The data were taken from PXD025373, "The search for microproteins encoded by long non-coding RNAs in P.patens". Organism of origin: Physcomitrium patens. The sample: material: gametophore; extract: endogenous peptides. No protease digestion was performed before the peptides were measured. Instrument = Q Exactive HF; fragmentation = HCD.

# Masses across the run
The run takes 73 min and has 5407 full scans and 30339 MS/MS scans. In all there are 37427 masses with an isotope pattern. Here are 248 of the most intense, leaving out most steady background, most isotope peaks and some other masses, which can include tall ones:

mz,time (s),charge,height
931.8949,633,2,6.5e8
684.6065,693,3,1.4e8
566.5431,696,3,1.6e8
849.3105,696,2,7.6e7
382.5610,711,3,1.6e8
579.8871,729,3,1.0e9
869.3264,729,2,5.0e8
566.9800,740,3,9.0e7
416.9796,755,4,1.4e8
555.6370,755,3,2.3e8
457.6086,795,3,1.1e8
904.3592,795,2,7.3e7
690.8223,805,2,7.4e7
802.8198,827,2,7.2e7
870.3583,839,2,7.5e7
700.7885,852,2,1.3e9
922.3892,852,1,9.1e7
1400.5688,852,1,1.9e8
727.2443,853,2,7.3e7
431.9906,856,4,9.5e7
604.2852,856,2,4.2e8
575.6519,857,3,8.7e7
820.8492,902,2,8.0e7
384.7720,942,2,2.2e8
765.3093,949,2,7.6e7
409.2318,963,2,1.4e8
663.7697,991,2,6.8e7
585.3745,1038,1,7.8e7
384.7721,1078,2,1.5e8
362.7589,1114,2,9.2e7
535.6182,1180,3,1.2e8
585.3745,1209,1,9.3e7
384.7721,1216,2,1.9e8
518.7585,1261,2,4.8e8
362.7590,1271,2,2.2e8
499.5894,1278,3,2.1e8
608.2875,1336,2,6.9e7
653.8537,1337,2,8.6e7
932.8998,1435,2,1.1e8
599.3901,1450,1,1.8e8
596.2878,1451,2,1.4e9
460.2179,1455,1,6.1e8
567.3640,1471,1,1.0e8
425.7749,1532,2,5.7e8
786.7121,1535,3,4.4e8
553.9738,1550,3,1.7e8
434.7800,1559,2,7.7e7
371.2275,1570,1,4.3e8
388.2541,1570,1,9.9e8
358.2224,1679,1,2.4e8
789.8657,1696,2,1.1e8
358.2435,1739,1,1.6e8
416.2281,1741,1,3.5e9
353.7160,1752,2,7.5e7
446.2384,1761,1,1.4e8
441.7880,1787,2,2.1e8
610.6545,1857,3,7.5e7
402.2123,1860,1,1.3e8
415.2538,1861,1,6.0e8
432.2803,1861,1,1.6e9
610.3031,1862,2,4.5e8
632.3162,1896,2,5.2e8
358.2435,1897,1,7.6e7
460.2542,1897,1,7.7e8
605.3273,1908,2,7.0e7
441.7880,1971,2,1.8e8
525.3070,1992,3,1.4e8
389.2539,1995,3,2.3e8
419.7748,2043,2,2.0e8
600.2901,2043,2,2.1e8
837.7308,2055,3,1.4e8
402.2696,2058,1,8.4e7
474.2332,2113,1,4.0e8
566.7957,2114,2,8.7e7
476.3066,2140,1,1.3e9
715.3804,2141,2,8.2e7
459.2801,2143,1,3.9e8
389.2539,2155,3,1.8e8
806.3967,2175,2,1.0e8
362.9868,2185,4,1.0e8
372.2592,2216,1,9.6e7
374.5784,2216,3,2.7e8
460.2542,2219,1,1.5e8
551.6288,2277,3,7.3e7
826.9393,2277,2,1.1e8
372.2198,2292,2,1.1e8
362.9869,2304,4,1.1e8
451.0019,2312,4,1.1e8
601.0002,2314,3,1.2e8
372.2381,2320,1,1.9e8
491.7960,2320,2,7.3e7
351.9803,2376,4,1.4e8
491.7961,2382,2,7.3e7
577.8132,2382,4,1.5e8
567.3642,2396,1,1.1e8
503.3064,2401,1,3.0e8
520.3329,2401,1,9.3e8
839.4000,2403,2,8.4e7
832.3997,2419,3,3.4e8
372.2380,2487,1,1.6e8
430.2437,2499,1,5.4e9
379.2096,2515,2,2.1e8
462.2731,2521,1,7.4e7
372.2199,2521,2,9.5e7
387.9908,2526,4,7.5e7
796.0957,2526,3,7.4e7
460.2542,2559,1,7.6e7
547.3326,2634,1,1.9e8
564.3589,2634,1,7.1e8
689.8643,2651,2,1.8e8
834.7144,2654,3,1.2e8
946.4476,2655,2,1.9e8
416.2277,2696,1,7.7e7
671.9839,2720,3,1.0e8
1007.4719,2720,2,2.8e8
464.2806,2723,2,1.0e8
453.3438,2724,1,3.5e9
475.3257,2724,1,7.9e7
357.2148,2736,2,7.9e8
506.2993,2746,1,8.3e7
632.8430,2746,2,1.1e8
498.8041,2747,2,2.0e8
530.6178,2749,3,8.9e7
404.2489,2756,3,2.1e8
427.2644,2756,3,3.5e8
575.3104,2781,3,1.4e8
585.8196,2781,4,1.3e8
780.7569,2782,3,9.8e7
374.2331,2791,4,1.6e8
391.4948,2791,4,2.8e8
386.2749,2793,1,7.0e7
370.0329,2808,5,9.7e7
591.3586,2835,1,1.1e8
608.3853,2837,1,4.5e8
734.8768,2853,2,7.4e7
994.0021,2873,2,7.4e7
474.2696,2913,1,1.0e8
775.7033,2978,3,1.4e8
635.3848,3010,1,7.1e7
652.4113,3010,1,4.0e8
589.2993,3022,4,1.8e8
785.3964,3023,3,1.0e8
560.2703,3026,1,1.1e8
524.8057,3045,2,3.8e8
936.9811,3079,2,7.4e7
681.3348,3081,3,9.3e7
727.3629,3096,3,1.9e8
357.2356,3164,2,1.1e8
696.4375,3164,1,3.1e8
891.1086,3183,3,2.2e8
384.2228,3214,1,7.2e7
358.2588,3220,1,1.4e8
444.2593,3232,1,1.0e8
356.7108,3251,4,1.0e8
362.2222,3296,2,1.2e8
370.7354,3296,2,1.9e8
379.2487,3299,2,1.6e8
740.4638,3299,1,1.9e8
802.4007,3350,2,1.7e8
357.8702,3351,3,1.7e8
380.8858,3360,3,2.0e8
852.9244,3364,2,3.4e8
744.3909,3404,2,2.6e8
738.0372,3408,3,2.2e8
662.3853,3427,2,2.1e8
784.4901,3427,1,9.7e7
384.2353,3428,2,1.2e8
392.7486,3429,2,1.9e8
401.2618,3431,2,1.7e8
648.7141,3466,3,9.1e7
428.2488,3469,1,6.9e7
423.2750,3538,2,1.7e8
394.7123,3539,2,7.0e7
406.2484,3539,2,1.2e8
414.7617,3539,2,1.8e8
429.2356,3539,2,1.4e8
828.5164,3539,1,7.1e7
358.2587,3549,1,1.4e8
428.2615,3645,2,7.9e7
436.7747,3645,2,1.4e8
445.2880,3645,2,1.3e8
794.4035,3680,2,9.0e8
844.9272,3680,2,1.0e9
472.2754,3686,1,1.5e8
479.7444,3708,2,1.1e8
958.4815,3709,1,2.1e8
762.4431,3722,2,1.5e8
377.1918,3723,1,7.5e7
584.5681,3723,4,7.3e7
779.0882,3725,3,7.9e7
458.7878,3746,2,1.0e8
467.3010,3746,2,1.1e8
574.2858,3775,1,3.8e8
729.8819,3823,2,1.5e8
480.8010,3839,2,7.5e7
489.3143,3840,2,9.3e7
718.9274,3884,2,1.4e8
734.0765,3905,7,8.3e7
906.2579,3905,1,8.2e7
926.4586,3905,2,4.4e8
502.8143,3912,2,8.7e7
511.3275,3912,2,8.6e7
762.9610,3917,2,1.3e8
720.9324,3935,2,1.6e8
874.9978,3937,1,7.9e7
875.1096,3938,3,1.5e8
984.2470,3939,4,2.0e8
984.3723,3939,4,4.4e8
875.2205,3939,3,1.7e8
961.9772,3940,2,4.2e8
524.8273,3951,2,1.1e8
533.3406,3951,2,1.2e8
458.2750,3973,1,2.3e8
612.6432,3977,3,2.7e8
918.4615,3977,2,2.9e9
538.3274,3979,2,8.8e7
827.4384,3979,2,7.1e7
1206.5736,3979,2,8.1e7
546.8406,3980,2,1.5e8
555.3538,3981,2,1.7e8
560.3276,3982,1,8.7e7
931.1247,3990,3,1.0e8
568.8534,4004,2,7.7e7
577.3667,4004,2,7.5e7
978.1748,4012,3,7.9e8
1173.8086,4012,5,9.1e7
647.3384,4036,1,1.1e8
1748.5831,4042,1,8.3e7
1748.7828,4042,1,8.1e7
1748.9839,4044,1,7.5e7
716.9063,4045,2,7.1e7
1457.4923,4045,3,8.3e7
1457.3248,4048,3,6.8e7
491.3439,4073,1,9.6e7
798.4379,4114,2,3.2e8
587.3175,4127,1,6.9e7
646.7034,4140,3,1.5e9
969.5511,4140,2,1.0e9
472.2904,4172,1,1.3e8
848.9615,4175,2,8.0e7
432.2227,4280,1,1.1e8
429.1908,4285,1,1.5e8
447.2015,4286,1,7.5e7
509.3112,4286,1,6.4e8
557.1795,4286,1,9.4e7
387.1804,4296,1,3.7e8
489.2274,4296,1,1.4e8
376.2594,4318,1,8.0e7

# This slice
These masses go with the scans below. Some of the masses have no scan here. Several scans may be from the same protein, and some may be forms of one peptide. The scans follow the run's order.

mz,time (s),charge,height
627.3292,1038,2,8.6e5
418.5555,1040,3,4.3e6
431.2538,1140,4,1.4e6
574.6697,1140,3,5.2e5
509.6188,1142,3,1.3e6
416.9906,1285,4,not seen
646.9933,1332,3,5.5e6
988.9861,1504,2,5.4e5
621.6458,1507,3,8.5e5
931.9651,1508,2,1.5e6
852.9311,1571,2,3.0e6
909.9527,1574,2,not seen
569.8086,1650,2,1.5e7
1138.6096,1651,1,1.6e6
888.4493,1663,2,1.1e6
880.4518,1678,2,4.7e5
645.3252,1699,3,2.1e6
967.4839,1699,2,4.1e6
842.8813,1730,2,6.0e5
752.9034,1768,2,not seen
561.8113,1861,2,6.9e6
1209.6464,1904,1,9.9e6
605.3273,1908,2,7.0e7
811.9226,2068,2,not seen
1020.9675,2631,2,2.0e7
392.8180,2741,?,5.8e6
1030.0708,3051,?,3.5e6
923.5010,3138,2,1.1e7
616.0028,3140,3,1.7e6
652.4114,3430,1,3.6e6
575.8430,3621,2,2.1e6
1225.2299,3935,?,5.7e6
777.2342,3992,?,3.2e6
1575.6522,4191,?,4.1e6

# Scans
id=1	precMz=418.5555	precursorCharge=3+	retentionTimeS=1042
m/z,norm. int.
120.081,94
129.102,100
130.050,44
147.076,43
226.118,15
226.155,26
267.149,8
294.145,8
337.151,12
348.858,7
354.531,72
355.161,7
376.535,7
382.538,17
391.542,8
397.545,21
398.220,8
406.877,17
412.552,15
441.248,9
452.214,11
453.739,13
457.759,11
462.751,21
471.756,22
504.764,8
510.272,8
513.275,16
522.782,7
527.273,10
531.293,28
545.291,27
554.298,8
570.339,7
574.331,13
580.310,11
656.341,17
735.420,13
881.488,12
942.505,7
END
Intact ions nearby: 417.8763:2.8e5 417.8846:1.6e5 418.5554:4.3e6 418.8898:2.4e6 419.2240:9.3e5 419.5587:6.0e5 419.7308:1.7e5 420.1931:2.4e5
Peptide candidates:
1. EDKPKSKFFQ 0.90
From: Uncharacterized protein (LOC112275815, A9SVQ5)
Annotated peaks: 120.081 [Imm-F], 130.050 [y1-NH3], 147.076 [y1], 226.155 [internal-KP], 294.145 [y2], 355.161 [b3-H2O], 398.220 [b7-H2O^2], 412.552 [prec-H2O^3], 441.248 [y7^2], 452.214 [b4-H2O], 471.756 [b8-H2O^2], 510.272 [internal-SKFF], 545.291 [b9-H2O^2], 554.298 [b9^2], 580.310 [b5-H2O], 656.341 [y5], 735.420 [internal-PKSKFF], 881.488 [y7], 942.505 [b8-H2O]

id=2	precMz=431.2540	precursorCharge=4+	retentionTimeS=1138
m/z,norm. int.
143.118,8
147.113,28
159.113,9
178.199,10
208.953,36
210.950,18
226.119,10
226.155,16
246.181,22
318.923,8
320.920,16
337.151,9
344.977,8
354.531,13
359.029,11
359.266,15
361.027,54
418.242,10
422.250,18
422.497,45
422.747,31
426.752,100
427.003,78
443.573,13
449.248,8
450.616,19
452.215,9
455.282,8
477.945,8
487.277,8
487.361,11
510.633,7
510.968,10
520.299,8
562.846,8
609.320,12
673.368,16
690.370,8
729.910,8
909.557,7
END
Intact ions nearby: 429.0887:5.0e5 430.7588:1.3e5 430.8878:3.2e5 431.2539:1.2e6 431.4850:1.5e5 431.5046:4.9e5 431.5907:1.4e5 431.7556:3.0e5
Peptide candidates:
1. EDKPKSKFFQKIVK 0.99
From: Uncharacterized protein (LOC112275815, A9SVQ5)
Annotated peaks: 147.113 [y1], 226.155 [internal-KP], 246.181 [y2], 359.266 [y3], 426.752 [prec-H2O^4], 427.003 [prec-NH3^4], 450.616 [y11^3], 452.215 [b4-H2O], 455.282 [y7^2], 487.361 [y4], 562.846 [y9^2], 609.320 [b10-H2O^2], 673.368 [b11-H2O^2], 729.910 [b12-H2O^2], 909.557 [y7]

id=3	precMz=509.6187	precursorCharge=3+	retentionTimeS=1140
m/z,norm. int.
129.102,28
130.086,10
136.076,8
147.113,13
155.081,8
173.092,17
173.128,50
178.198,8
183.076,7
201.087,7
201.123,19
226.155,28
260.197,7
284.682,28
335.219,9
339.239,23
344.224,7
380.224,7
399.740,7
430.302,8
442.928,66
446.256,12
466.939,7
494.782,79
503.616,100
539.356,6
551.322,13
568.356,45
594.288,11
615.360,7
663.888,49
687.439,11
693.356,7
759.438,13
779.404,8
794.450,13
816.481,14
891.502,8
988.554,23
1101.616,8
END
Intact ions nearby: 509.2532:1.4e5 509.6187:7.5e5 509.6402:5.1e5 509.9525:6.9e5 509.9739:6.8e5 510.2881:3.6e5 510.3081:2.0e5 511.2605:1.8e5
Peptide candidates:
1. EAPKDAVEEKAVLK 0.99
From: Uncharacterized protein (LOC112275815, A9SVQ5)
Annotated peaks: 129.102 [y1-H2O], 130.086 [y1-NH3], 147.113 [y1], 173.092 [a2], 183.076 [b2-H2O], 201.087 [b2], 260.197 [y2], 335.219 [y6-H2O^2], 344.224 [y6^2], 399.740 [y7-H2O^2], 430.302 [y4], 442.928 [y12^3], 503.616 [prec-H2O^3], 594.288 [b6-H2O], 615.360 [y11^2], 663.888 [y12^2], 687.439 [y6], 693.356 [b7-H2O], 816.481 [y7], 1101.616 [y10]
Probably mixed in: TVPKIPPPEPAKPR, 3+, precursor 509.64. Ions: 201.123 [b2], 539.356 [b5], 568.356 [y5], 794.450 [y7], 891.502 [y8], 988.554 [y9]

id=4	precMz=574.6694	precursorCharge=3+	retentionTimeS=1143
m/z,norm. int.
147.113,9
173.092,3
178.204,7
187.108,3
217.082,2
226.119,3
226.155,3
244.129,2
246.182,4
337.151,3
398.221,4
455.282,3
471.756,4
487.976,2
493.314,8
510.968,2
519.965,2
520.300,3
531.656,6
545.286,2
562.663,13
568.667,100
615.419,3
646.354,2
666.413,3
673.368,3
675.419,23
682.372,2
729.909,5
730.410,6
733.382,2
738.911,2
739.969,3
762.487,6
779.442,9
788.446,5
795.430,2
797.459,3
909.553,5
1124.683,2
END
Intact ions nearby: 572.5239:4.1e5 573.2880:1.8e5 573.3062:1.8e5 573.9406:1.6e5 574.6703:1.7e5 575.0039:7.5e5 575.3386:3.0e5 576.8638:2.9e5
The same neutral mass as scan 2, at another charge and at about the same time. Recurring here: that scan's y1, y2, y7 and y7^2.
Peptide candidates:
1. EDKPKSKFFQKIVK 0.99
From: Uncharacterized protein (LOC112275815, A9SVQ5)
Annotated peaks: 147.113 [y1], 217.082 [a2], 226.155 [internal-KP], 244.129 [internal-DK], 246.182 [y2], 398.221 [b7-H2O^2], 455.282 [y7^2], 471.756 [b8-H2O^2], 493.314 [y12^3], 531.656 [y13^3], 545.286 [b9-H2O^2], 568.667 [prec-H2O^3], 615.419 [y5], 666.413 [y11-H2O^2], 673.368 [b11-H2O^2], 675.419 [y11^2], 682.372 [b11^2], 729.909 [b12-H2O^2], 730.410 [b12-H2O^2 iso1], 738.911 [b12^2], 762.487 [y6], 779.442 [b13-H2O^2], 788.446 [b13^2], 795.430 [b7-H2O], 909.553 [y7], 1124.683 [y9]

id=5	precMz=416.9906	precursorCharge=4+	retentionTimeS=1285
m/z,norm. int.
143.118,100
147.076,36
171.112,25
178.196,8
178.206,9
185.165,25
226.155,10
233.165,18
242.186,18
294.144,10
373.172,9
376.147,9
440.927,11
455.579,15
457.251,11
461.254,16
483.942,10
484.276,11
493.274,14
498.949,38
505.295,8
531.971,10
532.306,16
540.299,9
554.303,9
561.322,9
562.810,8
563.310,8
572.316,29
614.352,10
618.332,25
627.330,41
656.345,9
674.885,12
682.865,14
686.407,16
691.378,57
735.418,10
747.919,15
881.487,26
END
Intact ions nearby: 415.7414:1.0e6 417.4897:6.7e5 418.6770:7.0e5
Against scan 1, the neutral mass is about 411.29 Da heavier. Shared peaks include scan 1's y1, y2, y5 and y7.
Peptide candidates:
1. AVLKEDKPKSKFFQ 0.99
From: Uncharacterized protein (LOC112275815, A9SVQ5)
Annotated peaks: 143.118 [a2], 147.076 [y1], 171.112 [b2], 226.155 [internal-KP], 242.186 [internal-LK], 294.144 [y2], 373.172 [internal-KED], 461.254 [y11^3], 498.949 [y12^3], 505.295 [y8^2], 531.971 [y13^3], 532.306 [y13^3 iso1], 562.810 [y9^2], 563.310 [y9^2 iso1], 627.330 [y10^2], 656.345 [y5], 682.865 [y11-NH3^2], 686.407 [b12^2], 691.378 [y11^2], 735.418 [internal-PKSKFF], 747.919 [y12^2], 881.487 [y7]

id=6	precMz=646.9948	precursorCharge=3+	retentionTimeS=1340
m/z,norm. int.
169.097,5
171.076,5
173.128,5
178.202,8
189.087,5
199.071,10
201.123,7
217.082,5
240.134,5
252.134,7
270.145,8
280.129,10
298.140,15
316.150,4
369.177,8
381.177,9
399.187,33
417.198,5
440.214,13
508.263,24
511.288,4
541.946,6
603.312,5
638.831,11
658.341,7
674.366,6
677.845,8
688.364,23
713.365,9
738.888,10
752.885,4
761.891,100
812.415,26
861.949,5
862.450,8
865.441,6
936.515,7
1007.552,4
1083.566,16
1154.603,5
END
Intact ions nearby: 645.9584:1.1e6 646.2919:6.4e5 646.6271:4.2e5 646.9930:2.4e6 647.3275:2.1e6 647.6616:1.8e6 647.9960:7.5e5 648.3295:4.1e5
Peptide candidates:
1. ESVTPAAEAPKEAPKDAVE 0.90
From: Uncharacterized protein (LOC112275815, A9SVQ5)
Annotated peaks: 169.097 [internal-PA], 173.128 [internal-VT-CO], 189.087 [a2], 199.071 [b2-H2O], 201.123 [internal-VT], 217.082 [b2], 240.134 [internal-PAA], 252.134 [internal-TPA-H2O], 270.145 [internal-TPA], 298.140 [b3-H2O], 316.150 [b3], 369.177 [internal-PAAE], 399.187 [b4-H2O], 417.198 [b4], 440.214 [internal-PAAEA], 511.288 [internal-PKDAV], 541.946 [y16^3], 658.341 [y6], 677.845 [y13^2], 713.365 [y14^2], 752.885 [y15-H2O^2], 761.891 [y15^2], 812.415 [y16^2], 861.949 [y17^2], 862.450 [y17^2 iso1], 1083.566 [y10], 1154.603 [y11]

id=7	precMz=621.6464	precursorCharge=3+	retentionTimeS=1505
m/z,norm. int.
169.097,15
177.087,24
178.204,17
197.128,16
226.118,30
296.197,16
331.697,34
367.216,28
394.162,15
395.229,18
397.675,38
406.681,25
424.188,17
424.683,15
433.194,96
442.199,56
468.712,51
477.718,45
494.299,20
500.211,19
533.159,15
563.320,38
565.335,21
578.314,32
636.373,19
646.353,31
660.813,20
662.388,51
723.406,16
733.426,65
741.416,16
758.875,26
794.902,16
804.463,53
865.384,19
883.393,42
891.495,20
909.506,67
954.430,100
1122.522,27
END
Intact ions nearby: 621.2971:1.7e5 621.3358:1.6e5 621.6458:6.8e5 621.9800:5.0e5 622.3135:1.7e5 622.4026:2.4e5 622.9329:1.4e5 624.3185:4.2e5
Peptide candidates:
1. SSHSTPQSAAPAPTPVVAAS 0.90
From: Uncharacterized protein (LOC112275815, A9SVQ5)
Annotated peaks: 169.097 [internal-AP], 177.087 [y2], 197.128 [internal-PV], 226.118 [internal-PQ], 296.197 [internal-PVV], 395.229 [internal-PTPV], 397.675 [b8-H2O^2], 406.681 [b8^2], 433.194 [b9-H2O^2], 442.199 [b9^2], 468.712 [b10-H2O^2], 477.718 [b10^2], 494.299 [internal-PTPVV], 500.211 [b5], 563.320 [internal-PAPTPV], 565.335 [internal-PTPVVA], 660.813 [b14^2], 723.406 [y8-H2O], 741.416 [y8], 758.875 [b16^2], 865.384 [b9-H2O], 883.393 [b9], 891.495 [y10-H2O], 909.506 [y10], 954.430 [b10], 1122.522 [b12]

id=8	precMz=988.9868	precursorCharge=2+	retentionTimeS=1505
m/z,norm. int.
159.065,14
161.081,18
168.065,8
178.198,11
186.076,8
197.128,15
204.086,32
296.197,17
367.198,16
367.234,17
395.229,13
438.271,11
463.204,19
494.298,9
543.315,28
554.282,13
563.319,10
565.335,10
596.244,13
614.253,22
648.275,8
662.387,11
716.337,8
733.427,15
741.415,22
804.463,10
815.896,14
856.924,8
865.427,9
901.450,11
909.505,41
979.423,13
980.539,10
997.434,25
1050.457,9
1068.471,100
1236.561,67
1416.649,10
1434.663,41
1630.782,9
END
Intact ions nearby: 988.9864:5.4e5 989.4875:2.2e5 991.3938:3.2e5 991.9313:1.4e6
Relative to scan 7, the neutral mass is about 114.04 Da heavier. Recurring here: that scan's y8 and y10. Moved by the same mass, divided by the ion's charge: that scan's b5 to 614.253 (b6 here), b9 to 997.434 (b10 here), b10 to 1068.471 (b11 here), b12 to 1236.561 (b13 here), b16^2 to 815.896 (b17^2 here).
Peptide candidates:
1. NSSHSTPQSAAPAPTPVVAAS 0.90
From: Uncharacterized protein (LOC112275815, A9SVQ5)
Annotated peaks: 197.128 [internal-PV], 296.197 [internal-PVV], 367.198 [internal-PAPT], 367.234 [internal-PVVA], 395.229 [internal-PTPV], 438.271 [internal-PVVAA], 494.298 [internal-PTPVV], 543.315 [y6], 563.319 [internal-PAPTPV], 565.335 [internal-PTPVVA], 596.244 [b6-H2O], 614.253 [b6], 741.415 [y8], 815.896 [b17^2], 856.924 [b18-NH3^2], 865.427 [b18^2], 909.505 [y10], 979.423 [b10-H2O], 980.539 [y11], 997.434 [b10], 1050.457 [b11-H2O], 1068.471 [b11], 1236.561 [b13], 1416.649 [b15-H2O], 1434.663 [b15], 1630.782 [b17]

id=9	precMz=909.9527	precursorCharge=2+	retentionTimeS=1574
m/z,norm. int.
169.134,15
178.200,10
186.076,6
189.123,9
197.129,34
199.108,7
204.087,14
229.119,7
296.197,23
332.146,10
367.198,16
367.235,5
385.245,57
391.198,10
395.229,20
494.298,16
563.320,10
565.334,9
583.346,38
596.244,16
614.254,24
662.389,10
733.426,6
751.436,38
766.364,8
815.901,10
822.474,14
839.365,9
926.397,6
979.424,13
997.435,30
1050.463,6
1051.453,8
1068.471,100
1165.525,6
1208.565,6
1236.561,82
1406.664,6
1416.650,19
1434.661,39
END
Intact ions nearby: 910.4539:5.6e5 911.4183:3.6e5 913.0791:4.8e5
Against scan 8, the neutral mass is about 158.07 Da lighter. The peaks in common include scan 8's b6, b10, b11, b13, b15 and b17^2. Moved by the same mass: scan 8's y6 to 385.245 (y4 here), y8 to 583.346 (y6 here), y10 to 751.436 (y8 here), y11 to 822.474 (y9 here).
Peptide candidates:
1. NSSHSTPQSAAPAPTPVVA 0.99
From: Uncharacterized protein (LOC112275815, A9SVQ5)
Annotated peaks: 169.134 [internal-PV-CO], 189.123 [y2], 197.129 [internal-PV], 199.108 [internal-TP], 296.197 [internal-PVV], 367.198 [internal-PAPT], 367.235 [y4-H2O], 385.245 [y4], 395.229 [internal-PTPV], 494.298 [internal-PTPVV], 563.320 [internal-PAPTPV], 565.334 [y6-H2O], 583.346 [y6], 596.244 [b6-H2O], 614.254 [b6], 733.426 [y8-H2O], 751.436 [y8], 766.364 [b16^2], 815.901 [b17^2], 822.474 [y9], 839.365 [b8], 926.397 [b9], 979.424 [b10-H2O], 997.435 [b10], 1050.463 [b11-H2O], 1051.453 [b11-NH3], 1068.471 [b11], 1165.525 [b12], 1208.565 [a13], 1236.561 [b13], 1406.664 [a15], 1416.650 [b15-H2O], 1434.661 [b15]

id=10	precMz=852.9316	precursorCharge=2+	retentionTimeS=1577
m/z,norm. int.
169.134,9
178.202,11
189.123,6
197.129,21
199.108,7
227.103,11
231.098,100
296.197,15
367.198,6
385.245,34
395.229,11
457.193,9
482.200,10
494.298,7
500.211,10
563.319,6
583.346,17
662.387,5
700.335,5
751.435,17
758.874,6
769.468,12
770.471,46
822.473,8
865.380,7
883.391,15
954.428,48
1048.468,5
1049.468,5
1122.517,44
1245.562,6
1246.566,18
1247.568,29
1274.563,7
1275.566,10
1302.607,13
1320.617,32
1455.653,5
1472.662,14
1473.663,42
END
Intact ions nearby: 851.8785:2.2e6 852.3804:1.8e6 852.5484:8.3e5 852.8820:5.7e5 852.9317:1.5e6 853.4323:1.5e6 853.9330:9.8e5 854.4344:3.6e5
Compared with scan 9, the neutral mass is about 114.04 Da lighter. The peaks in common include that scan's y2, y4, y6, y8 and y9. Shifted by that mass: scan 9's b6 to 500.211 (b5 here), b10 to 883.391 (b9 here), b11 to 954.428 (b10 here), b13 to 1122.517 (b12 here), b15 to 1320.617 (b14 here).
Peptide candidates:
1. SSHSTPQSAAPAPTPVVA 0.90
From: Uncharacterized protein (LOC112275815, A9SVQ5)
Annotated peaks: 189.123 [y2], 296.197 [internal-PVV], 367.198 [internal-PAPT], 385.245 [y4], 395.229 [internal-PTPV], 482.200 [b5-H2O], 494.298 [internal-PTPVV], 500.211 [b5], 563.319 [internal-PAPTPV], 583.346 [y6], 700.335 [b15-H2O^2], 751.435 [y8], 758.874 [b16^2], 822.473 [y9], 865.380 [b9-H2O], 883.391 [b9], 954.428 [b10], 1122.517 [b12], 1302.607 [b14-H2O], 1320.617 [b14]

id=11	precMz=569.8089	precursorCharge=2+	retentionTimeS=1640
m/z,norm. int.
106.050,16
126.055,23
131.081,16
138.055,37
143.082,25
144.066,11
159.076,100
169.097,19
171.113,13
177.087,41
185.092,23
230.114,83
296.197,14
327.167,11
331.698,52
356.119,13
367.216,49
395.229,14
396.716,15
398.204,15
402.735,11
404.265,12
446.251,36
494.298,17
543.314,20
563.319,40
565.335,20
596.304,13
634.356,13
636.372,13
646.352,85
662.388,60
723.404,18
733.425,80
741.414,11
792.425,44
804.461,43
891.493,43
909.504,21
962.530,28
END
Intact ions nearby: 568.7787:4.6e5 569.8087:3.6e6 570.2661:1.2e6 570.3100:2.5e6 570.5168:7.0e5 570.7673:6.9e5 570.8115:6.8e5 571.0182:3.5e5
Against scan 7, this peptide measures about 724.31 Da lighter. Shared peaks include scan 7's y2, y8 and y10. Moved by the same mass: that scan's b9 to 159.076 (b2 here), b10 to 230.114 (b3 here), b12 to 398.204 (b5 here).
Peptide candidates:
1. SAAPAPTPVVAAS 0.99
From: Uncharacterized protein (LOC112275815, A9SVQ5)
Annotated peaks: 106.050 [y1], 131.081 [a2], 159.076 [b2], 177.087 [y2], 230.114 [b3], 296.197 [internal-PVV], 327.167 [b4], 395.229 [internal-PTPV], 398.204 [b5], 494.298 [internal-PTPVV], 543.314 [y6], 563.319 [internal-PAPTPV], 565.335 [internal-PTPVVA], 596.304 [b7], 723.404 [y8-H2O], 741.414 [y8], 792.425 [b9], 891.493 [b10], 909.504 [y10], 962.530 [b11]

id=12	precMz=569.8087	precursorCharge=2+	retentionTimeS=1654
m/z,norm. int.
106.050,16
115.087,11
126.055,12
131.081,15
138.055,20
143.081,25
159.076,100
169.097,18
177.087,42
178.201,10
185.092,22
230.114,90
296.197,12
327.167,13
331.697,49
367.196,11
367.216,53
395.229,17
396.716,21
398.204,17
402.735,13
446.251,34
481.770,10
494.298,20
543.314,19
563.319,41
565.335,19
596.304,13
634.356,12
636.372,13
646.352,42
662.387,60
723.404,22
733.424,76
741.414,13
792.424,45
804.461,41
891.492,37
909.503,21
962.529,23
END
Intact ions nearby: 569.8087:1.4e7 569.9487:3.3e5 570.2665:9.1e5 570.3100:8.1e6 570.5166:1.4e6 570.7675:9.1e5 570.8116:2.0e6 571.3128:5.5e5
The same precursor as scan 11 and at about the same time. Shared peaks include scan 11's b9, b10, b11, y1, y2, y6, y8 and y10.
Peptide candidates:
1. SAAPAPTPVVAAS 0.99
From: Uncharacterized protein (LOC112275815, A9SVQ5)
Annotated peaks: 106.050 [y1], 115.087 [internal-AA-CO], 131.081 [a2], 143.081 [internal-AA], 159.076 [b2], 169.097 [internal-AP], 177.087 [y2], 230.114 [b3], 296.197 [internal-PVV], 327.167 [b4], 367.196 [internal-PAPT], 395.229 [internal-PTPV], 398.204 [b5], 494.298 [internal-PTPVV], 543.314 [y6], 563.319 [internal-PAPTPV], 565.335 [internal-PTPVVA], 596.304 [b7], 723.404 [y8-H2O], 741.414 [y8], 792.424 [b9], 891.492 [b10], 909.503 [y10], 962.529 [b11]

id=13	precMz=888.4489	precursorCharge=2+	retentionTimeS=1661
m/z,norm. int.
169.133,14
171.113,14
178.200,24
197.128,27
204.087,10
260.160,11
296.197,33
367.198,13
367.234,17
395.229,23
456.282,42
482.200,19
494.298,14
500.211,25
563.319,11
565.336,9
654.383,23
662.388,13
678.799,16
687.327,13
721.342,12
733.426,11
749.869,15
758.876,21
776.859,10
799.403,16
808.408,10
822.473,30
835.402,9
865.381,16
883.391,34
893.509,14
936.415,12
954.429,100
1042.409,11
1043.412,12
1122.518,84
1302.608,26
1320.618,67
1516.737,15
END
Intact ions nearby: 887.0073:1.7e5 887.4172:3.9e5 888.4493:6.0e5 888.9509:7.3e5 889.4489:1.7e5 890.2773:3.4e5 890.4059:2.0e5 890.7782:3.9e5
Relative to scan 10, this peptide measures about 71.03 Da heavier. The peaks in common include that scan's b5, b9, b10, b12, b14 and b16^2. Moved by the same mass: that scan's y2 to 260.160 (y3 here), y4 to 456.282 (y5 here), y6 to 654.383 (y7 here), y8 to 822.473 (y9 here), y9 to 893.509 (y10 here).
Peptide candidates:
1. SSHSTPQSAAPAPTPVVAA 0.90
From: Uncharacterized protein (LOC112275815, A9SVQ5)
Annotated peaks: 169.133 [internal-PV-CO], 171.113 [internal-VA], 197.128 [internal-PV], 260.160 [y3], 296.197 [internal-PVV], 367.198 [internal-PAPT], 367.234 [internal-PVVA], 395.229 [internal-PTPV], 456.282 [y5], 482.200 [b5-H2O], 494.298 [internal-PTPVV], 500.211 [b5], 563.319 [internal-PAPTPV], 565.336 [internal-PTPVVA], 654.383 [y7], 749.869 [b16-H2O^2], 758.876 [b16^2], 799.403 [b17-H2O^2], 808.408 [b17^2], 822.473 [y9], 865.381 [b9-H2O], 883.391 [b9], 893.509 [y10], 936.415 [b10-H2O], 954.429 [b10], 1122.518 [b12], 1302.608 [b14-H2O], 1320.618 [b14], 1516.737 [b16]

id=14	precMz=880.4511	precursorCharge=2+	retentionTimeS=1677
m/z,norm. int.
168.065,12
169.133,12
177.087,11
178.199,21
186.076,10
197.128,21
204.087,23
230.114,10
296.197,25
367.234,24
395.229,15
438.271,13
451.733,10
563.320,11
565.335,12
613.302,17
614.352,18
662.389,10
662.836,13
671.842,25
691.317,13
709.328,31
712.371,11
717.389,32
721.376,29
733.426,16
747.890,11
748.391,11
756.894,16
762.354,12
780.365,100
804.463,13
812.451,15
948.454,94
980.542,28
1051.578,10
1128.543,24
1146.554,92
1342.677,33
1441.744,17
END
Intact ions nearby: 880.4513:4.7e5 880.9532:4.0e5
Peptide candidates:
1. HSTPQSAAPAPTPVVAASA 0.90
From: Uncharacterized protein (LOC112275815, A9SVQ5)
Annotated peaks: 169.133 [internal-PV-CO], 177.087 [y2], 197.128 [internal-PV], 230.114 [y3-H2O], 296.197 [internal-PVV], 367.234 [internal-PVVA], 395.229 [internal-PTPV], 438.271 [internal-PVVAA], 563.320 [internal-PAPTPV], 565.335 [internal-PTPVVA], 613.302 [b13-H2O^2], 614.352 [y7], 662.836 [b14-H2O^2], 671.842 [b14^2], 691.317 [b7-H2O], 709.328 [b7], 712.371 [b15-H2O^2], 721.376 [b15^2], 747.890 [b16-H2O^2], 748.391 [b16-H2O^2 iso1], 756.894 [b16^2], 762.354 [b8-H2O], 780.365 [b8], 812.451 [y9], 948.454 [b10], 980.542 [y11], 1051.578 [y12], 1128.543 [b12-H2O], 1146.554 [b12], 1342.677 [b14], 1441.744 [b15]

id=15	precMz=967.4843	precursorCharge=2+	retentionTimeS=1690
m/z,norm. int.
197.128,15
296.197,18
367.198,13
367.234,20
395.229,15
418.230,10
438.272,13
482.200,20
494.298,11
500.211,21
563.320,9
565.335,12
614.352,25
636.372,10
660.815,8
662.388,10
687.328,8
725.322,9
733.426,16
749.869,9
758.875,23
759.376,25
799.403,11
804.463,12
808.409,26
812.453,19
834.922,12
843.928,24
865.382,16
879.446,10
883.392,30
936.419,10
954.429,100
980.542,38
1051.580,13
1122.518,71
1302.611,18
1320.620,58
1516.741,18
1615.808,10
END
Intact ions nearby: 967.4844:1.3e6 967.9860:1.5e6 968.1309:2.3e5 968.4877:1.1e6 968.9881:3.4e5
Compared with scan 7, this peptide measures about 71.04 Da heavier. Recurring here: scan 7's b5, b9, b10, b12, b14^2 and b16^2. Moved by the same mass: scan 7's y8 to 812.453 (y9 here), y10 to 980.542 (y11 here).
Peptide candidates:
1. SSHSTPQSAAPAPTPVVAASA 0.99
From: Uncharacterized protein (LOC112275815, A9SVQ5)
Annotated peaks: 197.128 [internal-PV], 296.197 [internal-PVV], 367.198 [internal-PAPT], 367.234 [internal-PVVA], 395.229 [internal-PTPV], 418.230 [y5], 438.272 [internal-PVVAA], 482.200 [b5-H2O], 494.298 [internal-PTPVV], 500.211 [b5], 563.320 [internal-PAPTPV], 565.335 [internal-PTPVVA], 614.352 [y7], 660.815 [b14^2], 725.322 [b7], 749.869 [b16-H2O^2], 758.875 [b16^2], 759.376 [b16^2 iso1], 799.403 [b17-H2O^2], 808.409 [b17^2], 812.453 [y9], 834.922 [b18-H2O^2], 843.928 [b18^2], 865.382 [b9-H2O], 879.446 [b19^2], 883.392 [b9], 936.419 [b10-H2O], 954.429 [b10], 980.542 [y11], 1051.580 [y12], 1122.518 [b12], 1302.611 [b14-H2O], 1320.620 [b14], 1516.741 [b16], 1615.808 [b17]

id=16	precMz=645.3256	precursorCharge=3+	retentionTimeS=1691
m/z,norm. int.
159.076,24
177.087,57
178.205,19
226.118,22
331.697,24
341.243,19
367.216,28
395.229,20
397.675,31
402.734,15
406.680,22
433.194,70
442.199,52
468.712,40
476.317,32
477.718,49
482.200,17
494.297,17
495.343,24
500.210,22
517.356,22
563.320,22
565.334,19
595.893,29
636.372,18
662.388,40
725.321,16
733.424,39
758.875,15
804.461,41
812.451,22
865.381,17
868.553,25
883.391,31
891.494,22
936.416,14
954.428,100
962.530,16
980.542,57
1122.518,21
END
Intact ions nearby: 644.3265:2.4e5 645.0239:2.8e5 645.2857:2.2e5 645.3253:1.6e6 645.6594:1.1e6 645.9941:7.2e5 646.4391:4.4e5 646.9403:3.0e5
The same neutral mass as scan 15, at another charge and at about the same time. Recurring here: scan 15's b5, b7, b9, b10, b12, b16^2, y9 and y11.
Peptide candidates:
1. SSHSTPQSAAPAPTPVVAASA 0.90
From: Uncharacterized protein (LOC112275815, A9SVQ5)
Annotated peaks: 159.076 [y2-H2O], 177.087 [y2], 226.118 [internal-PQ], 395.229 [internal-PTPV], 397.675 [b8-H2O^2], 406.680 [b8^2], 433.194 [b9-H2O^2], 442.199 [b9^2], 468.712 [b10-H2O^2], 477.718 [b10^2], 482.200 [b5-H2O], 494.297 [internal-PTPVV], 500.210 [b5], 563.320 [internal-PAPTPV], 565.334 [internal-PTPVVA], 725.321 [b7], 758.875 [b16^2], 812.451 [y9], 865.381 [b9-H2O], 883.391 [b9], 936.416 [b10-H2O], 954.428 [b10], 962.530 [y11-H2O], 980.542 [y11], 1122.518 [b12]

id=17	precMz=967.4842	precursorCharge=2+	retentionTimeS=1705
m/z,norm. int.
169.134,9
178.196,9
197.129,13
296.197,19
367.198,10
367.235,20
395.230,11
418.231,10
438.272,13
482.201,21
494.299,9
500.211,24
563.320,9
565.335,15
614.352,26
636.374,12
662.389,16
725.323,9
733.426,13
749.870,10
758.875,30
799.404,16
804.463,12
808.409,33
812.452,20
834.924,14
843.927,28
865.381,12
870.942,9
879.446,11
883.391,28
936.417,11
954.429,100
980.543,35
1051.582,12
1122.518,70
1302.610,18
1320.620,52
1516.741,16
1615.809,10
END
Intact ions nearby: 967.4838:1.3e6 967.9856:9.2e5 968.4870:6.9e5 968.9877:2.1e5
The same precursor as scan 15 and at about the same time. Shared peaks include that scan's b17^2, b18^2, b19^2, y5, y7, y9, y11 and y12.
Peptide candidates:
1. SSHSTPQSAAPAPTPVVAASA 0.99
From: Uncharacterized protein (LOC112275815, A9SVQ5)
Annotated peaks: 169.134 [internal-PV-CO], 197.129 [internal-PV], 296.197 [internal-PVV], 367.198 [internal-PAPT], 367.235 [internal-PVVA], 395.230 [internal-PTPV], 418.231 [y5], 438.272 [internal-PVVAA], 482.201 [b5-H2O], 494.299 [internal-PTPVV], 500.211 [b5], 563.320 [internal-PAPTPV], 565.335 [internal-PTPVVA], 614.352 [y7], 725.323 [b7], 749.870 [b16-H2O^2], 758.875 [b16^2], 799.404 [b17-H2O^2], 808.409 [b17^2], 812.452 [y9], 834.924 [b18-H2O^2], 843.927 [b18^2], 865.381 [b9-H2O], 879.446 [b19^2], 883.391 [b9], 936.417 [b10-H2O], 954.429 [b10], 980.543 [y11], 1051.582 [y12], 1122.518 [b12], 1302.610 [b14-H2O], 1320.620 [b14], 1516.741 [b16], 1615.809 [b17]

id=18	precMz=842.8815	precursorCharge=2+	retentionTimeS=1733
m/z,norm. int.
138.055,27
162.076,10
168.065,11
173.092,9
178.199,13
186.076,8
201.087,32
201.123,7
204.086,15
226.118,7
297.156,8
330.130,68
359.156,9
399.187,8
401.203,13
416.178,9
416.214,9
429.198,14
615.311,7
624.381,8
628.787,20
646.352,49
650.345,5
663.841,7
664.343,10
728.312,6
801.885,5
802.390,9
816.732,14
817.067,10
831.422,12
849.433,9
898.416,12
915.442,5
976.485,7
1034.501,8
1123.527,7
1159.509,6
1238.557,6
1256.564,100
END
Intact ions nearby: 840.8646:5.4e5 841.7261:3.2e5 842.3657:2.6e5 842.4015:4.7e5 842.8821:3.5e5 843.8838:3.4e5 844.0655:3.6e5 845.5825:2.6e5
Peptide candidates:
1. AEEVPDEEKELGPQD 0.99
From: ubiquitinyl hydrolase 1 (LOC112288942, A0A7I4A7G7)
Annotated peaks: 173.092 [a2], 201.087 [b2], 226.118 [internal-PQ], 330.130 [b3], 359.156 [y3], 401.203 [a4], 416.178 [y4], 429.198 [b4], 628.787 [y11^2], 728.312 [internal-PDEEKE], 898.416 [y8-NH3], 915.442 [y8], 1159.509 [y10], 1238.557 [y11-H2O], 1256.564 [y11]

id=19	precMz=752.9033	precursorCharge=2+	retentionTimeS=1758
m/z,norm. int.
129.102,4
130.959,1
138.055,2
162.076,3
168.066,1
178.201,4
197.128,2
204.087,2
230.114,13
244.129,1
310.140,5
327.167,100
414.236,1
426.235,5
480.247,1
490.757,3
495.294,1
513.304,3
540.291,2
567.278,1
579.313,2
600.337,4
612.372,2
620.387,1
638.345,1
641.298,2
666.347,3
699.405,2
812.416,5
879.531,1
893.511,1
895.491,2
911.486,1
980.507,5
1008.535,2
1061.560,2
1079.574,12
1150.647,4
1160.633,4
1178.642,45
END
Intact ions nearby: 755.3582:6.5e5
Peptide candidates:
1. VADKVSPDPAVVPPN 0.99
From: Chlorophyll a-b binding protein, chloroplastic (LOC112292747, A9SNV6)
Annotated peaks: 197.128 [internal-VP], 230.114 [y2], 244.129 [internal-DK], 310.140 [y3-NH3], 327.167 [y3], 414.236 [b4], 426.235 [y4], 480.247 [internal-PDPAV], 490.757 [b10^2], 495.294 [b5-H2O], 513.304 [b5], 540.291 [b11^2], 579.313 [y6-NH3], 600.337 [b6], 812.416 [b8], 980.507 [b10], 1061.560 [b11-H2O], 1079.574 [b11], 1150.647 [a12], 1160.633 [b12-H2O], 1178.642 [b12]

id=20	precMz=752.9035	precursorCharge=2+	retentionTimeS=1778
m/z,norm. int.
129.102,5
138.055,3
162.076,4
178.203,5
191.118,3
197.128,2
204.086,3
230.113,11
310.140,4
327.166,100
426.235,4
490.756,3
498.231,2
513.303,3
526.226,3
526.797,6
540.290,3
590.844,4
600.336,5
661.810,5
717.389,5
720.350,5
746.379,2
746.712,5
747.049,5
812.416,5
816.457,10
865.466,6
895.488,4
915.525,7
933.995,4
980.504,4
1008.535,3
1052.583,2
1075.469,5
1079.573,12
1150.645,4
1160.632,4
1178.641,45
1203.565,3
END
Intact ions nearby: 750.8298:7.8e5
The same precursor as scan 19 and at about the same time. Recurring here: scan 19's b10, b10^2, b11, b11^2, b12, y2, y3 and y4.
Peptide candidates:
1. VADKVSPDPAVVPPN 0.99
From: Chlorophyll a-b binding protein, chloroplastic (LOC112292747, A9SNV6)
Annotated peaks: 197.128 [internal-VP], 230.113 [y2], 310.140 [y3-NH3], 327.166 [y3], 426.235 [y4], 490.756 [b10^2], 513.303 [b5], 540.290 [b11^2], 600.336 [b6], 812.416 [b8], 980.504 [b10], 1079.573 [b11], 1150.645 [a12], 1160.632 [b12-H2O], 1178.641 [b12]

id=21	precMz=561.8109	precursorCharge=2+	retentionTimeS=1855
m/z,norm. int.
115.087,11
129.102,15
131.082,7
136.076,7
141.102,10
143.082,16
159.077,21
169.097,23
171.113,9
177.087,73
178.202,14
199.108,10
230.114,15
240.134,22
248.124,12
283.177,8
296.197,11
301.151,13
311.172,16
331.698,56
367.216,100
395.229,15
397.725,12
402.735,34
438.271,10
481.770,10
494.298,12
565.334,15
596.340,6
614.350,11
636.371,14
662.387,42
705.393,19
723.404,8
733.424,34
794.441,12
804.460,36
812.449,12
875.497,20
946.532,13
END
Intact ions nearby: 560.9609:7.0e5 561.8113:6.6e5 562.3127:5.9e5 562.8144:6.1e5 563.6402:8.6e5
Relative to scan 14, this peptide measures about 637.28 Da lighter. Recurring here: that scan's y2, y7 and y9. Moved by the same mass: that scan's b8 to 143.082 (b2 here), b10 to 311.172 (b4 here), b14 to 705.393 (b8 here), b15 to 804.460 (b9 here).
Peptide candidates:
1. AAPAPTPVVAASA 0.99
From: Uncharacterized protein (LOC112275815, A9SVQ5)
Annotated peaks: 115.087 [a2], 141.102 [internal-AP-CO], 143.082 [b2], 159.077 [y2-H2O], 169.097 [internal-AP], 171.113 [internal-VA], 177.087 [y2], 199.108 [internal-PT], 230.114 [y3-H2O], 240.134 [b3], 248.124 [y3], 283.177 [a4], 296.197 [internal-PVV], 301.151 [y4-H2O], 311.172 [b4], 395.229 [internal-PTPV], 438.271 [internal-PVVAA], 494.298 [internal-PTPVV], 565.334 [internal-PTPVVA], 596.340 [y7-H2O], 614.350 [y7], 705.393 [b8], 794.441 [y9-H2O], 804.460 [b9], 812.449 [y9], 875.497 [b10], 946.532 [b11]

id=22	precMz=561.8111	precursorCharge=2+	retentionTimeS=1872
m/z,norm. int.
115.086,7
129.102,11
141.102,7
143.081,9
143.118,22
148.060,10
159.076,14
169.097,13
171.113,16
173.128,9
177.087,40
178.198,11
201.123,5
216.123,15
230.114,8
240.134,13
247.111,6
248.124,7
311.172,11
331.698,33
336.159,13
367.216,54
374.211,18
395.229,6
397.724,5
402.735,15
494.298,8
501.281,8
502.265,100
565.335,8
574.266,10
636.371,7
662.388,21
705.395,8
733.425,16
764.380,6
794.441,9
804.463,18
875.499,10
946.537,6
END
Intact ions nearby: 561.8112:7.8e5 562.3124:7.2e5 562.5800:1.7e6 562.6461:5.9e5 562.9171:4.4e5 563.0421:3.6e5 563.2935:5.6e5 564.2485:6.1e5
The same precursor as scan 21 and at about the same time. Shared peaks include scan 21's b3, b4, b8, b9, b10, b11, y2 and y3.
Peptide candidates:
1. AAPAPTPVVAASA 0.99
From: Uncharacterized protein (LOC112275815, A9SVQ5)
Annotated peaks: 115.086 [a2], 143.081 [b2], 159.076 [y2-H2O], 177.087 [y2], 230.114 [y3-H2O], 240.134 [b3], 248.124 [y3], 311.172 [b4], 395.229 [internal-PTPV], 494.298 [internal-PTPVV], 565.335 [internal-PTPVVA], 705.395 [b8], 794.441 [y9-H2O], 804.463 [b9], 875.499 [b10], 946.537 [b11]

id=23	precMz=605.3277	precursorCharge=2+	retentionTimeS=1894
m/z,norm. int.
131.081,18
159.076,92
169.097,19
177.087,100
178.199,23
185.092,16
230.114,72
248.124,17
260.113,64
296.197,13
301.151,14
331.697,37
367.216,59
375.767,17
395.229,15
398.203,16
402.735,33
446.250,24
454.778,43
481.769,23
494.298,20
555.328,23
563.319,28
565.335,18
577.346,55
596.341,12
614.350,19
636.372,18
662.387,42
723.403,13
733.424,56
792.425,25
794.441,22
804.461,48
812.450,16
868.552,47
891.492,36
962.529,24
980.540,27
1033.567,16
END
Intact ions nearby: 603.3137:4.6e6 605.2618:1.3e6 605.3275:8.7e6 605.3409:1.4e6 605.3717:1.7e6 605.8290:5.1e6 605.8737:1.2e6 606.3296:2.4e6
Against scan 11, this peptide measures about 71.04 Da heavier. The peaks in common include scan 11's b2, b3, b5, b9, b10 and b11. Moved by the same mass: that scan's y1 to 177.087 (y2 here), y2 to 248.124 (y3 here), y6 to 614.350 (y7 here), y8 to 812.450 (y9 here), y10 to 980.540 (y11 here).
Peptide candidates:
1. SAAPAPTPVVAASA 0.99
From: Uncharacterized protein (LOC112275815, A9SVQ5)
Annotated peaks: 131.081 [a2], 159.076 [b2], 169.097 [internal-AP], 177.087 [y2], 230.114 [b3], 248.124 [y3], 296.197 [internal-PVV], 301.151 [y4-H2O], 395.229 [internal-PTPV], 398.203 [b5], 494.298 [internal-PTPVV], 563.319 [internal-PAPTPV], 565.335 [internal-PTPVVA], 596.341 [y7-H2O], 614.350 [y7], 792.425 [b9], 794.441 [y9-H2O], 812.450 [y9], 891.492 [b10], 962.529 [b11], 980.540 [y11], 1033.567 [b12]

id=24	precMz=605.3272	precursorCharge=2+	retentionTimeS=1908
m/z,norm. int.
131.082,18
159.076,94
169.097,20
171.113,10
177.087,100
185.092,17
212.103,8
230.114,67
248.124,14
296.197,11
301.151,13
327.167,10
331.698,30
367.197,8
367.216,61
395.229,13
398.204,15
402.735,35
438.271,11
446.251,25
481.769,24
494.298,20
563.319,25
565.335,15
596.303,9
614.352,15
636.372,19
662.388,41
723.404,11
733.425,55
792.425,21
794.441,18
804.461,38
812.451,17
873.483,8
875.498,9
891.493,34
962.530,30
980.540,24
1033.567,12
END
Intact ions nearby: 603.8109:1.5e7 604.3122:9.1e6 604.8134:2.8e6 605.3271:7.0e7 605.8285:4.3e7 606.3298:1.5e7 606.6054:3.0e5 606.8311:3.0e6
Same precursor as scan 23 and at about the same time. Shared peaks include that scan's b10, b11, b12, y2, y3, y7, y9 and y11.
Peptide candidates:
1. SAAPAPTPVVAASA 0.99
From: Uncharacterized protein (LOC112275815, A9SVQ5)
Annotated peaks: 131.082 [a2], 159.076 [b2], 169.097 [internal-AP], 171.113 [internal-VA], 177.087 [y2], 212.103 [b3-H2O], 230.114 [b3], 248.124 [y3], 296.197 [internal-PVV], 301.151 [y4-H2O], 327.167 [b4], 367.197 [internal-PAPT], 395.229 [internal-PTPV], 398.204 [b5], 438.271 [internal-PVVAA], 494.298 [internal-PTPVV], 563.319 [internal-PAPTPV], 565.335 [internal-PTPVVA], 596.303 [b7], 614.352 [y7], 792.425 [b9], 794.441 [y9-H2O], 812.451 [y9], 873.483 [b10-H2O], 891.493 [b10], 962.530 [b11], 980.540 [y11], 1033.567 [b12]

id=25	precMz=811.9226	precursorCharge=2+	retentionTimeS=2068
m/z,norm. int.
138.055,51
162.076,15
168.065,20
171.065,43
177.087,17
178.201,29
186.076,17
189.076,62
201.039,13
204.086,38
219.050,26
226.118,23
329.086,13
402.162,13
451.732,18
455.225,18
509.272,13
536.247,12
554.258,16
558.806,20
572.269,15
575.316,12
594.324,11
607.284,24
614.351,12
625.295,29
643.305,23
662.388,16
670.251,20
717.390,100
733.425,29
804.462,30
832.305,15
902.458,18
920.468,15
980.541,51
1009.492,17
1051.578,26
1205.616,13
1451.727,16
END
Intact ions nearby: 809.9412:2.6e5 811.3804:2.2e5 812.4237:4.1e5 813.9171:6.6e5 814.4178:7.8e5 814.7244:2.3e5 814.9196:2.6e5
Relative to scan 14, this peptide measures about 137.06 Da lighter. Shared peaks include that scan's y2, y7, y11 and y12. Shifted by that mass: that scan's b7 to 572.269 (b6 here), b8 to 643.305 (b7 here), b12 to 1009.492 (b11 here), b14 to 1205.616 (b13 here).
Peptide candidates:
1. STPQSAAPAPTPVVAASA 0.90
From: Uncharacterized protein (LOC112275815, A9SVQ5)
Annotated peaks: 177.087 [y2], 455.225 [internal-PQSAA], 554.258 [b6-H2O], 572.269 [b6], 614.351 [y7], 625.295 [b7-H2O], 643.305 [b7], 980.541 [y11], 1009.492 [b11], 1051.578 [y12], 1205.616 [b13]

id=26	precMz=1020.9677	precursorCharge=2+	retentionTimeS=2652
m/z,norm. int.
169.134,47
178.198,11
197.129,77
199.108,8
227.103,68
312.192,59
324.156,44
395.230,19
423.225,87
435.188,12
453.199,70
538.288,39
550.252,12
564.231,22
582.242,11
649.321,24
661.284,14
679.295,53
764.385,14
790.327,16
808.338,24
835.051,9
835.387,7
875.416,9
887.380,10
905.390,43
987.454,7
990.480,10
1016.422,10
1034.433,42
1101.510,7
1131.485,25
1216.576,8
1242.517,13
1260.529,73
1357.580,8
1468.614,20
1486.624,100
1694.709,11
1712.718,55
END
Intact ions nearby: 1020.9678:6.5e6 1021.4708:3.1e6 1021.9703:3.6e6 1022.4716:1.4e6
Peptide candidates: no confident match

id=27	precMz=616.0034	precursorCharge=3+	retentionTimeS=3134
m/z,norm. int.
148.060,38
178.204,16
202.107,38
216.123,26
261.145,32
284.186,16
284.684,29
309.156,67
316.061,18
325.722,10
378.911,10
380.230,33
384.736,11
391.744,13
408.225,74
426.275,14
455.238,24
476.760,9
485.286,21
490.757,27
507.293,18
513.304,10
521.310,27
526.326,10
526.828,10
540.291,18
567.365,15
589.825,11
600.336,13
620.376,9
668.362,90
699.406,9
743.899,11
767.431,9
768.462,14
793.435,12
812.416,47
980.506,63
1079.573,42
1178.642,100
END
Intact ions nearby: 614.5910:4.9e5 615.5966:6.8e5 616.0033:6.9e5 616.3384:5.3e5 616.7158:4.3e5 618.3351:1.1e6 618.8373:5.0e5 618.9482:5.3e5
Against scan 20, the neutral mass is about 341.20 Da heavier. Recurring here: that scan's b5, b6, b8, b10, b10^2, b11, b11^2 and b12. Moved by the same mass: scan 20's y3 to 668.362 (y6 here), y4 to 767.431 (y7 here).
Peptide candidates:
1. VADKVSPDPAVVPPNVLE 0.99
From: Chlorophyll a-b binding protein, chloroplastic (LOC112292747, A9SNV6)
Annotated peaks: 148.060 [y1], 261.145 [y2], 309.156 [internal-PPN], 408.225 [internal-VPPN], 455.238 [b9^2], 490.757 [b10^2], 513.304 [b5], 521.310 [internal-PPNVL], 540.291 [b11^2], 589.825 [b12^2], 600.336 [b6], 668.362 [y6], 743.899 [b15^2], 767.431 [y7], 793.435 [b16^2], 812.416 [b8], 980.506 [b10], 1079.573 [b11], 1178.642 [b12]

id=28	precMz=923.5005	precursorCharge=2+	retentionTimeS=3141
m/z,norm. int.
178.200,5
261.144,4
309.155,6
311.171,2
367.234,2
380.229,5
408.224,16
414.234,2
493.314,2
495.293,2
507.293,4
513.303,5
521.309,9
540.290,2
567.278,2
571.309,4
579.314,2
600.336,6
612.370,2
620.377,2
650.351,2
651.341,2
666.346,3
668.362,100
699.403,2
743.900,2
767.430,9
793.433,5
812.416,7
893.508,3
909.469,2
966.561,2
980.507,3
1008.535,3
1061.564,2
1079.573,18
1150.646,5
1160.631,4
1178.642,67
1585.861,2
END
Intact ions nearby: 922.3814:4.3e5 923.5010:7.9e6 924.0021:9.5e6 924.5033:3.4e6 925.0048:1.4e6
The same neutral mass as scan 27, in a different charge state and at about the same time. The peaks in common include scan 27's b11, b11^2, b12, b15^2, b16^2, y2, y6 and y7.
Peptide candidates:
1. VADKVSPDPAVVPPNVLE 0.99
From: Chlorophyll a-b binding protein, chloroplastic (LOC112292747, A9SNV6)
Annotated peaks: 261.144 [y2], 309.155 [internal-PPN], 311.171 [internal-PNV], 367.234 [internal-PAVV], 408.224 [internal-VPPN], 414.234 [b4], 495.293 [b5-H2O], 513.303 [b5], 521.309 [internal-PPNVL], 540.290 [b11^2], 571.309 [y5], 579.314 [internal-PDPAVV], 600.336 [b6], 650.351 [y6-H2O], 651.341 [y6-NH3], 668.362 [y6], 743.900 [b15^2], 767.430 [y7], 793.433 [b16^2], 812.416 [b8], 909.469 [b9], 980.507 [b10], 1061.564 [b11-H2O], 1079.573 [b11], 1150.646 [a12], 1160.631 [b12-H2O], 1178.642 [b12], 1585.861 [b16]

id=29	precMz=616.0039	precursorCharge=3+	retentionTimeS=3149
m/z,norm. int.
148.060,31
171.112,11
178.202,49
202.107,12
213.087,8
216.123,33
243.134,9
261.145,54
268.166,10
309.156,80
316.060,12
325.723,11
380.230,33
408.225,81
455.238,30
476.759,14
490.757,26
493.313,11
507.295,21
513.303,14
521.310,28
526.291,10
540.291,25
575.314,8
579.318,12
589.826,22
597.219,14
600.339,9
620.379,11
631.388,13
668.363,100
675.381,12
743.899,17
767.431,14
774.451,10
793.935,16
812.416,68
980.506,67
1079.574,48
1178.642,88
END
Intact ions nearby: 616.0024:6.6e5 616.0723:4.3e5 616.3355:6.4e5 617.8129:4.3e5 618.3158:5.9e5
Same precursor as scan 27 and at about the same time. Recurring here: scan 27's b11^2, b12, b12^2, b15^2, y1, y2, y6 and y7.
Peptide candidates:
1. VADKVSPDPAVVPPNVLE 0.99
From: Chlorophyll a-b binding protein, chloroplastic (LOC112292747, A9SNV6)
Annotated peaks: 148.060 [y1], 171.112 [b2], 213.087 [internal-PD], 243.134 [y2-H2O], 261.145 [y2], 268.166 [internal-PAV], 309.156 [internal-PPN], 408.225 [internal-VPPN], 455.238 [b9^2], 490.757 [b10^2], 513.303 [b5], 521.310 [internal-PPNVL], 540.291 [b11^2], 579.318 [internal-PDPAVV], 589.826 [b12^2], 600.339 [b6], 668.363 [y6], 743.899 [b15^2], 767.431 [y7], 812.416 [b8], 980.506 [b10], 1079.574 [b11], 1178.642 [b12]

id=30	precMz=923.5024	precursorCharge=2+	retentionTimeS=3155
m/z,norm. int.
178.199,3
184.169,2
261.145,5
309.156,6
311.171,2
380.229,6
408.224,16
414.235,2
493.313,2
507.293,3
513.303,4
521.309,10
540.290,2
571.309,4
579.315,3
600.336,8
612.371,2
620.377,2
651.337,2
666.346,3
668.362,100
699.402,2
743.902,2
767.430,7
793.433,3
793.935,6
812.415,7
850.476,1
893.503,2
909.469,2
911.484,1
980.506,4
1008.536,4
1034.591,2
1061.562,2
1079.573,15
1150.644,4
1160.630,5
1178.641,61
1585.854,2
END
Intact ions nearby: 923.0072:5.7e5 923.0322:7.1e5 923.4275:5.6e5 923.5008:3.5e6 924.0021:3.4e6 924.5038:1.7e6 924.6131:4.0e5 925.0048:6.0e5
Same neutral mass as scan 29, in a different charge state and at about the same time. Shared peaks include that scan's b10, b11, b11^2, b12, b15^2, y2, y6 and y7.
Peptide candidates:
1. VADKVSPDPAVVPPNVLE 0.99
From: Chlorophyll a-b binding protein, chloroplastic (LOC112292747, A9SNV6)
Annotated peaks: 261.145 [y2], 309.156 [internal-PPN], 311.171 [internal-PNV], 408.224 [internal-VPPN], 414.235 [b4], 513.303 [b5], 521.309 [internal-PPNVL], 540.290 [b11^2], 571.309 [y5], 579.315 [internal-PDPAVV], 600.336 [b6], 651.337 [y6-NH3], 668.362 [y6], 743.902 [b15^2], 767.430 [y7], 793.433 [b16^2], 812.415 [b8], 909.469 [b9], 980.506 [b10], 1034.591 [y10], 1061.562 [b11-H2O], 1079.573 [b11], 1150.644 [a12], 1160.630 [b12-H2O], 1178.641 [b12], 1585.854 [b16]

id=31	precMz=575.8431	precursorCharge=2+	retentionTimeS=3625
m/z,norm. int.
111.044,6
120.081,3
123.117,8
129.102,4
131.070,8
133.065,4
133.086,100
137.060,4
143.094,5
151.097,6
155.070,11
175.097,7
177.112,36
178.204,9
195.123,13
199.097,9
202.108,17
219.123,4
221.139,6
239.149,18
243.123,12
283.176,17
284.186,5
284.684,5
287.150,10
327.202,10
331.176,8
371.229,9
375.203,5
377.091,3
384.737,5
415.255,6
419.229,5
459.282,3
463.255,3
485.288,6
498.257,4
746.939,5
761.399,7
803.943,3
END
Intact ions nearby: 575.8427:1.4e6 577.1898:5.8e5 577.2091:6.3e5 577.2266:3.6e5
Peptide candidates: no confident match

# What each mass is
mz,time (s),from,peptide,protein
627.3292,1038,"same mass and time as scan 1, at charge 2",EDKPKSKFFQ,Uncharacterized protein (A9SVQ5)
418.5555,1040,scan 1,EDKPKSKFFQ,Uncharacterized protein (A9SVQ5)
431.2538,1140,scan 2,EDKPKSKFFQKIVK,Uncharacterized protein (A9SVQ5)
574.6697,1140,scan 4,EDKPKSKFFQKIVK,Uncharacterized protein (A9SVQ5)
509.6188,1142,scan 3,EAPKDAVEEKAVLK,Uncharacterized protein (A9SVQ5)
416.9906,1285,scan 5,AVLKEDKPKSKFFQ,Uncharacterized protein (A9SVQ5)
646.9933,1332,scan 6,ESVTPAAEAPKEAPKDAVE,Uncharacterized protein (A9SVQ5)
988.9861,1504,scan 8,NSSHSTPQSAAPAPTPVVAAS,Uncharacterized protein (A9SVQ5)
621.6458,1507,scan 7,SSHSTPQSAAPAPTPVVAAS,Uncharacterized protein (A9SVQ5)
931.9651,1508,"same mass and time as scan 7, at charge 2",SSHSTPQSAAPAPTPVVAAS,Uncharacterized protein (A9SVQ5)
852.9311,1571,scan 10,SSHSTPQSAAPAPTPVVA,Uncharacterized protein (A9SVQ5)
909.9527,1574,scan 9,NSSHSTPQSAAPAPTPVVA,Uncharacterized protein (A9SVQ5)
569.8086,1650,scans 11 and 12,SAAPAPTPVVAAS,Uncharacterized protein (A9SVQ5)
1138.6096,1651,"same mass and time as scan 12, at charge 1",SAAPAPTPVVAAS,Uncharacterized protein (A9SVQ5)
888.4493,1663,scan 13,SSHSTPQSAAPAPTPVVAA,Uncharacterized protein (A9SVQ5)
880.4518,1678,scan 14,HSTPQSAAPAPTPVVAASA,Uncharacterized protein (A9SVQ5)
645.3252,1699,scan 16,SSHSTPQSAAPAPTPVVAASA,Uncharacterized protein (A9SVQ5)
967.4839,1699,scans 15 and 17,SSHSTPQSAAPAPTPVVAASA,Uncharacterized protein (A9SVQ5)
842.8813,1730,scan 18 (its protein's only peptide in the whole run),AEEVPDEEKELGPQD,ubiquitinyl hydrolase 1 (A0A7I4A7G7) (rests on one peptide)
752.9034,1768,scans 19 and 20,VADKVSPDPAVVPPN,"Chlorophyll a-b binding protein, chloroplastic (A9SNV6)"
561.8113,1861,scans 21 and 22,AAPAPTPVVAASA,Uncharacterized protein (A9SVQ5)
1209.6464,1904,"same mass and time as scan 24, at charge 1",SAAPAPTPVVAASA,Uncharacterized protein (A9SVQ5)
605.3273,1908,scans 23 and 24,SAAPAPTPVVAASA,Uncharacterized protein (A9SVQ5)
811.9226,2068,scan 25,STPQSAAPAPTPVVAASA,Uncharacterized protein (A9SVQ5)
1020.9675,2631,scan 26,unlabelled,-
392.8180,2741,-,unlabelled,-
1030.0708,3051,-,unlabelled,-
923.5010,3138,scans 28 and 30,VADKVSPDPAVVPPNVLE,"Chlorophyll a-b binding protein, chloroplastic (A9SNV6)"
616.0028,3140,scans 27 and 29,VADKVSPDPAVVPPNVLE,"Chlorophyll a-b binding protein, chloroplastic (A9SNV6)"
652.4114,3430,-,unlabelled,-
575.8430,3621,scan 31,unlabelled,-
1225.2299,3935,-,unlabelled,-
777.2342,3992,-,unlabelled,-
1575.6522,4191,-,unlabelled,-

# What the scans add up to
- Scans 1, 2, 3, 4, 5, 6, 7, 8, 9, 10, 11, 12, 13, 14, 15, 16, 17, 21, 22, 23, 24 and 25: 16 peptides of Uncharacterized protein (LOC112275815, A9SVQ5). These scans cover residues 300-338 and 344-365 of its 365 residues.
- Scans 19, 20, 27, 28, 29 and 30: 2 peptides of Chlorophyll a-b binding protein, chloroplastic (LOC112292747, A9SNV6). These scans cover residues 37-54 of its 244 residues.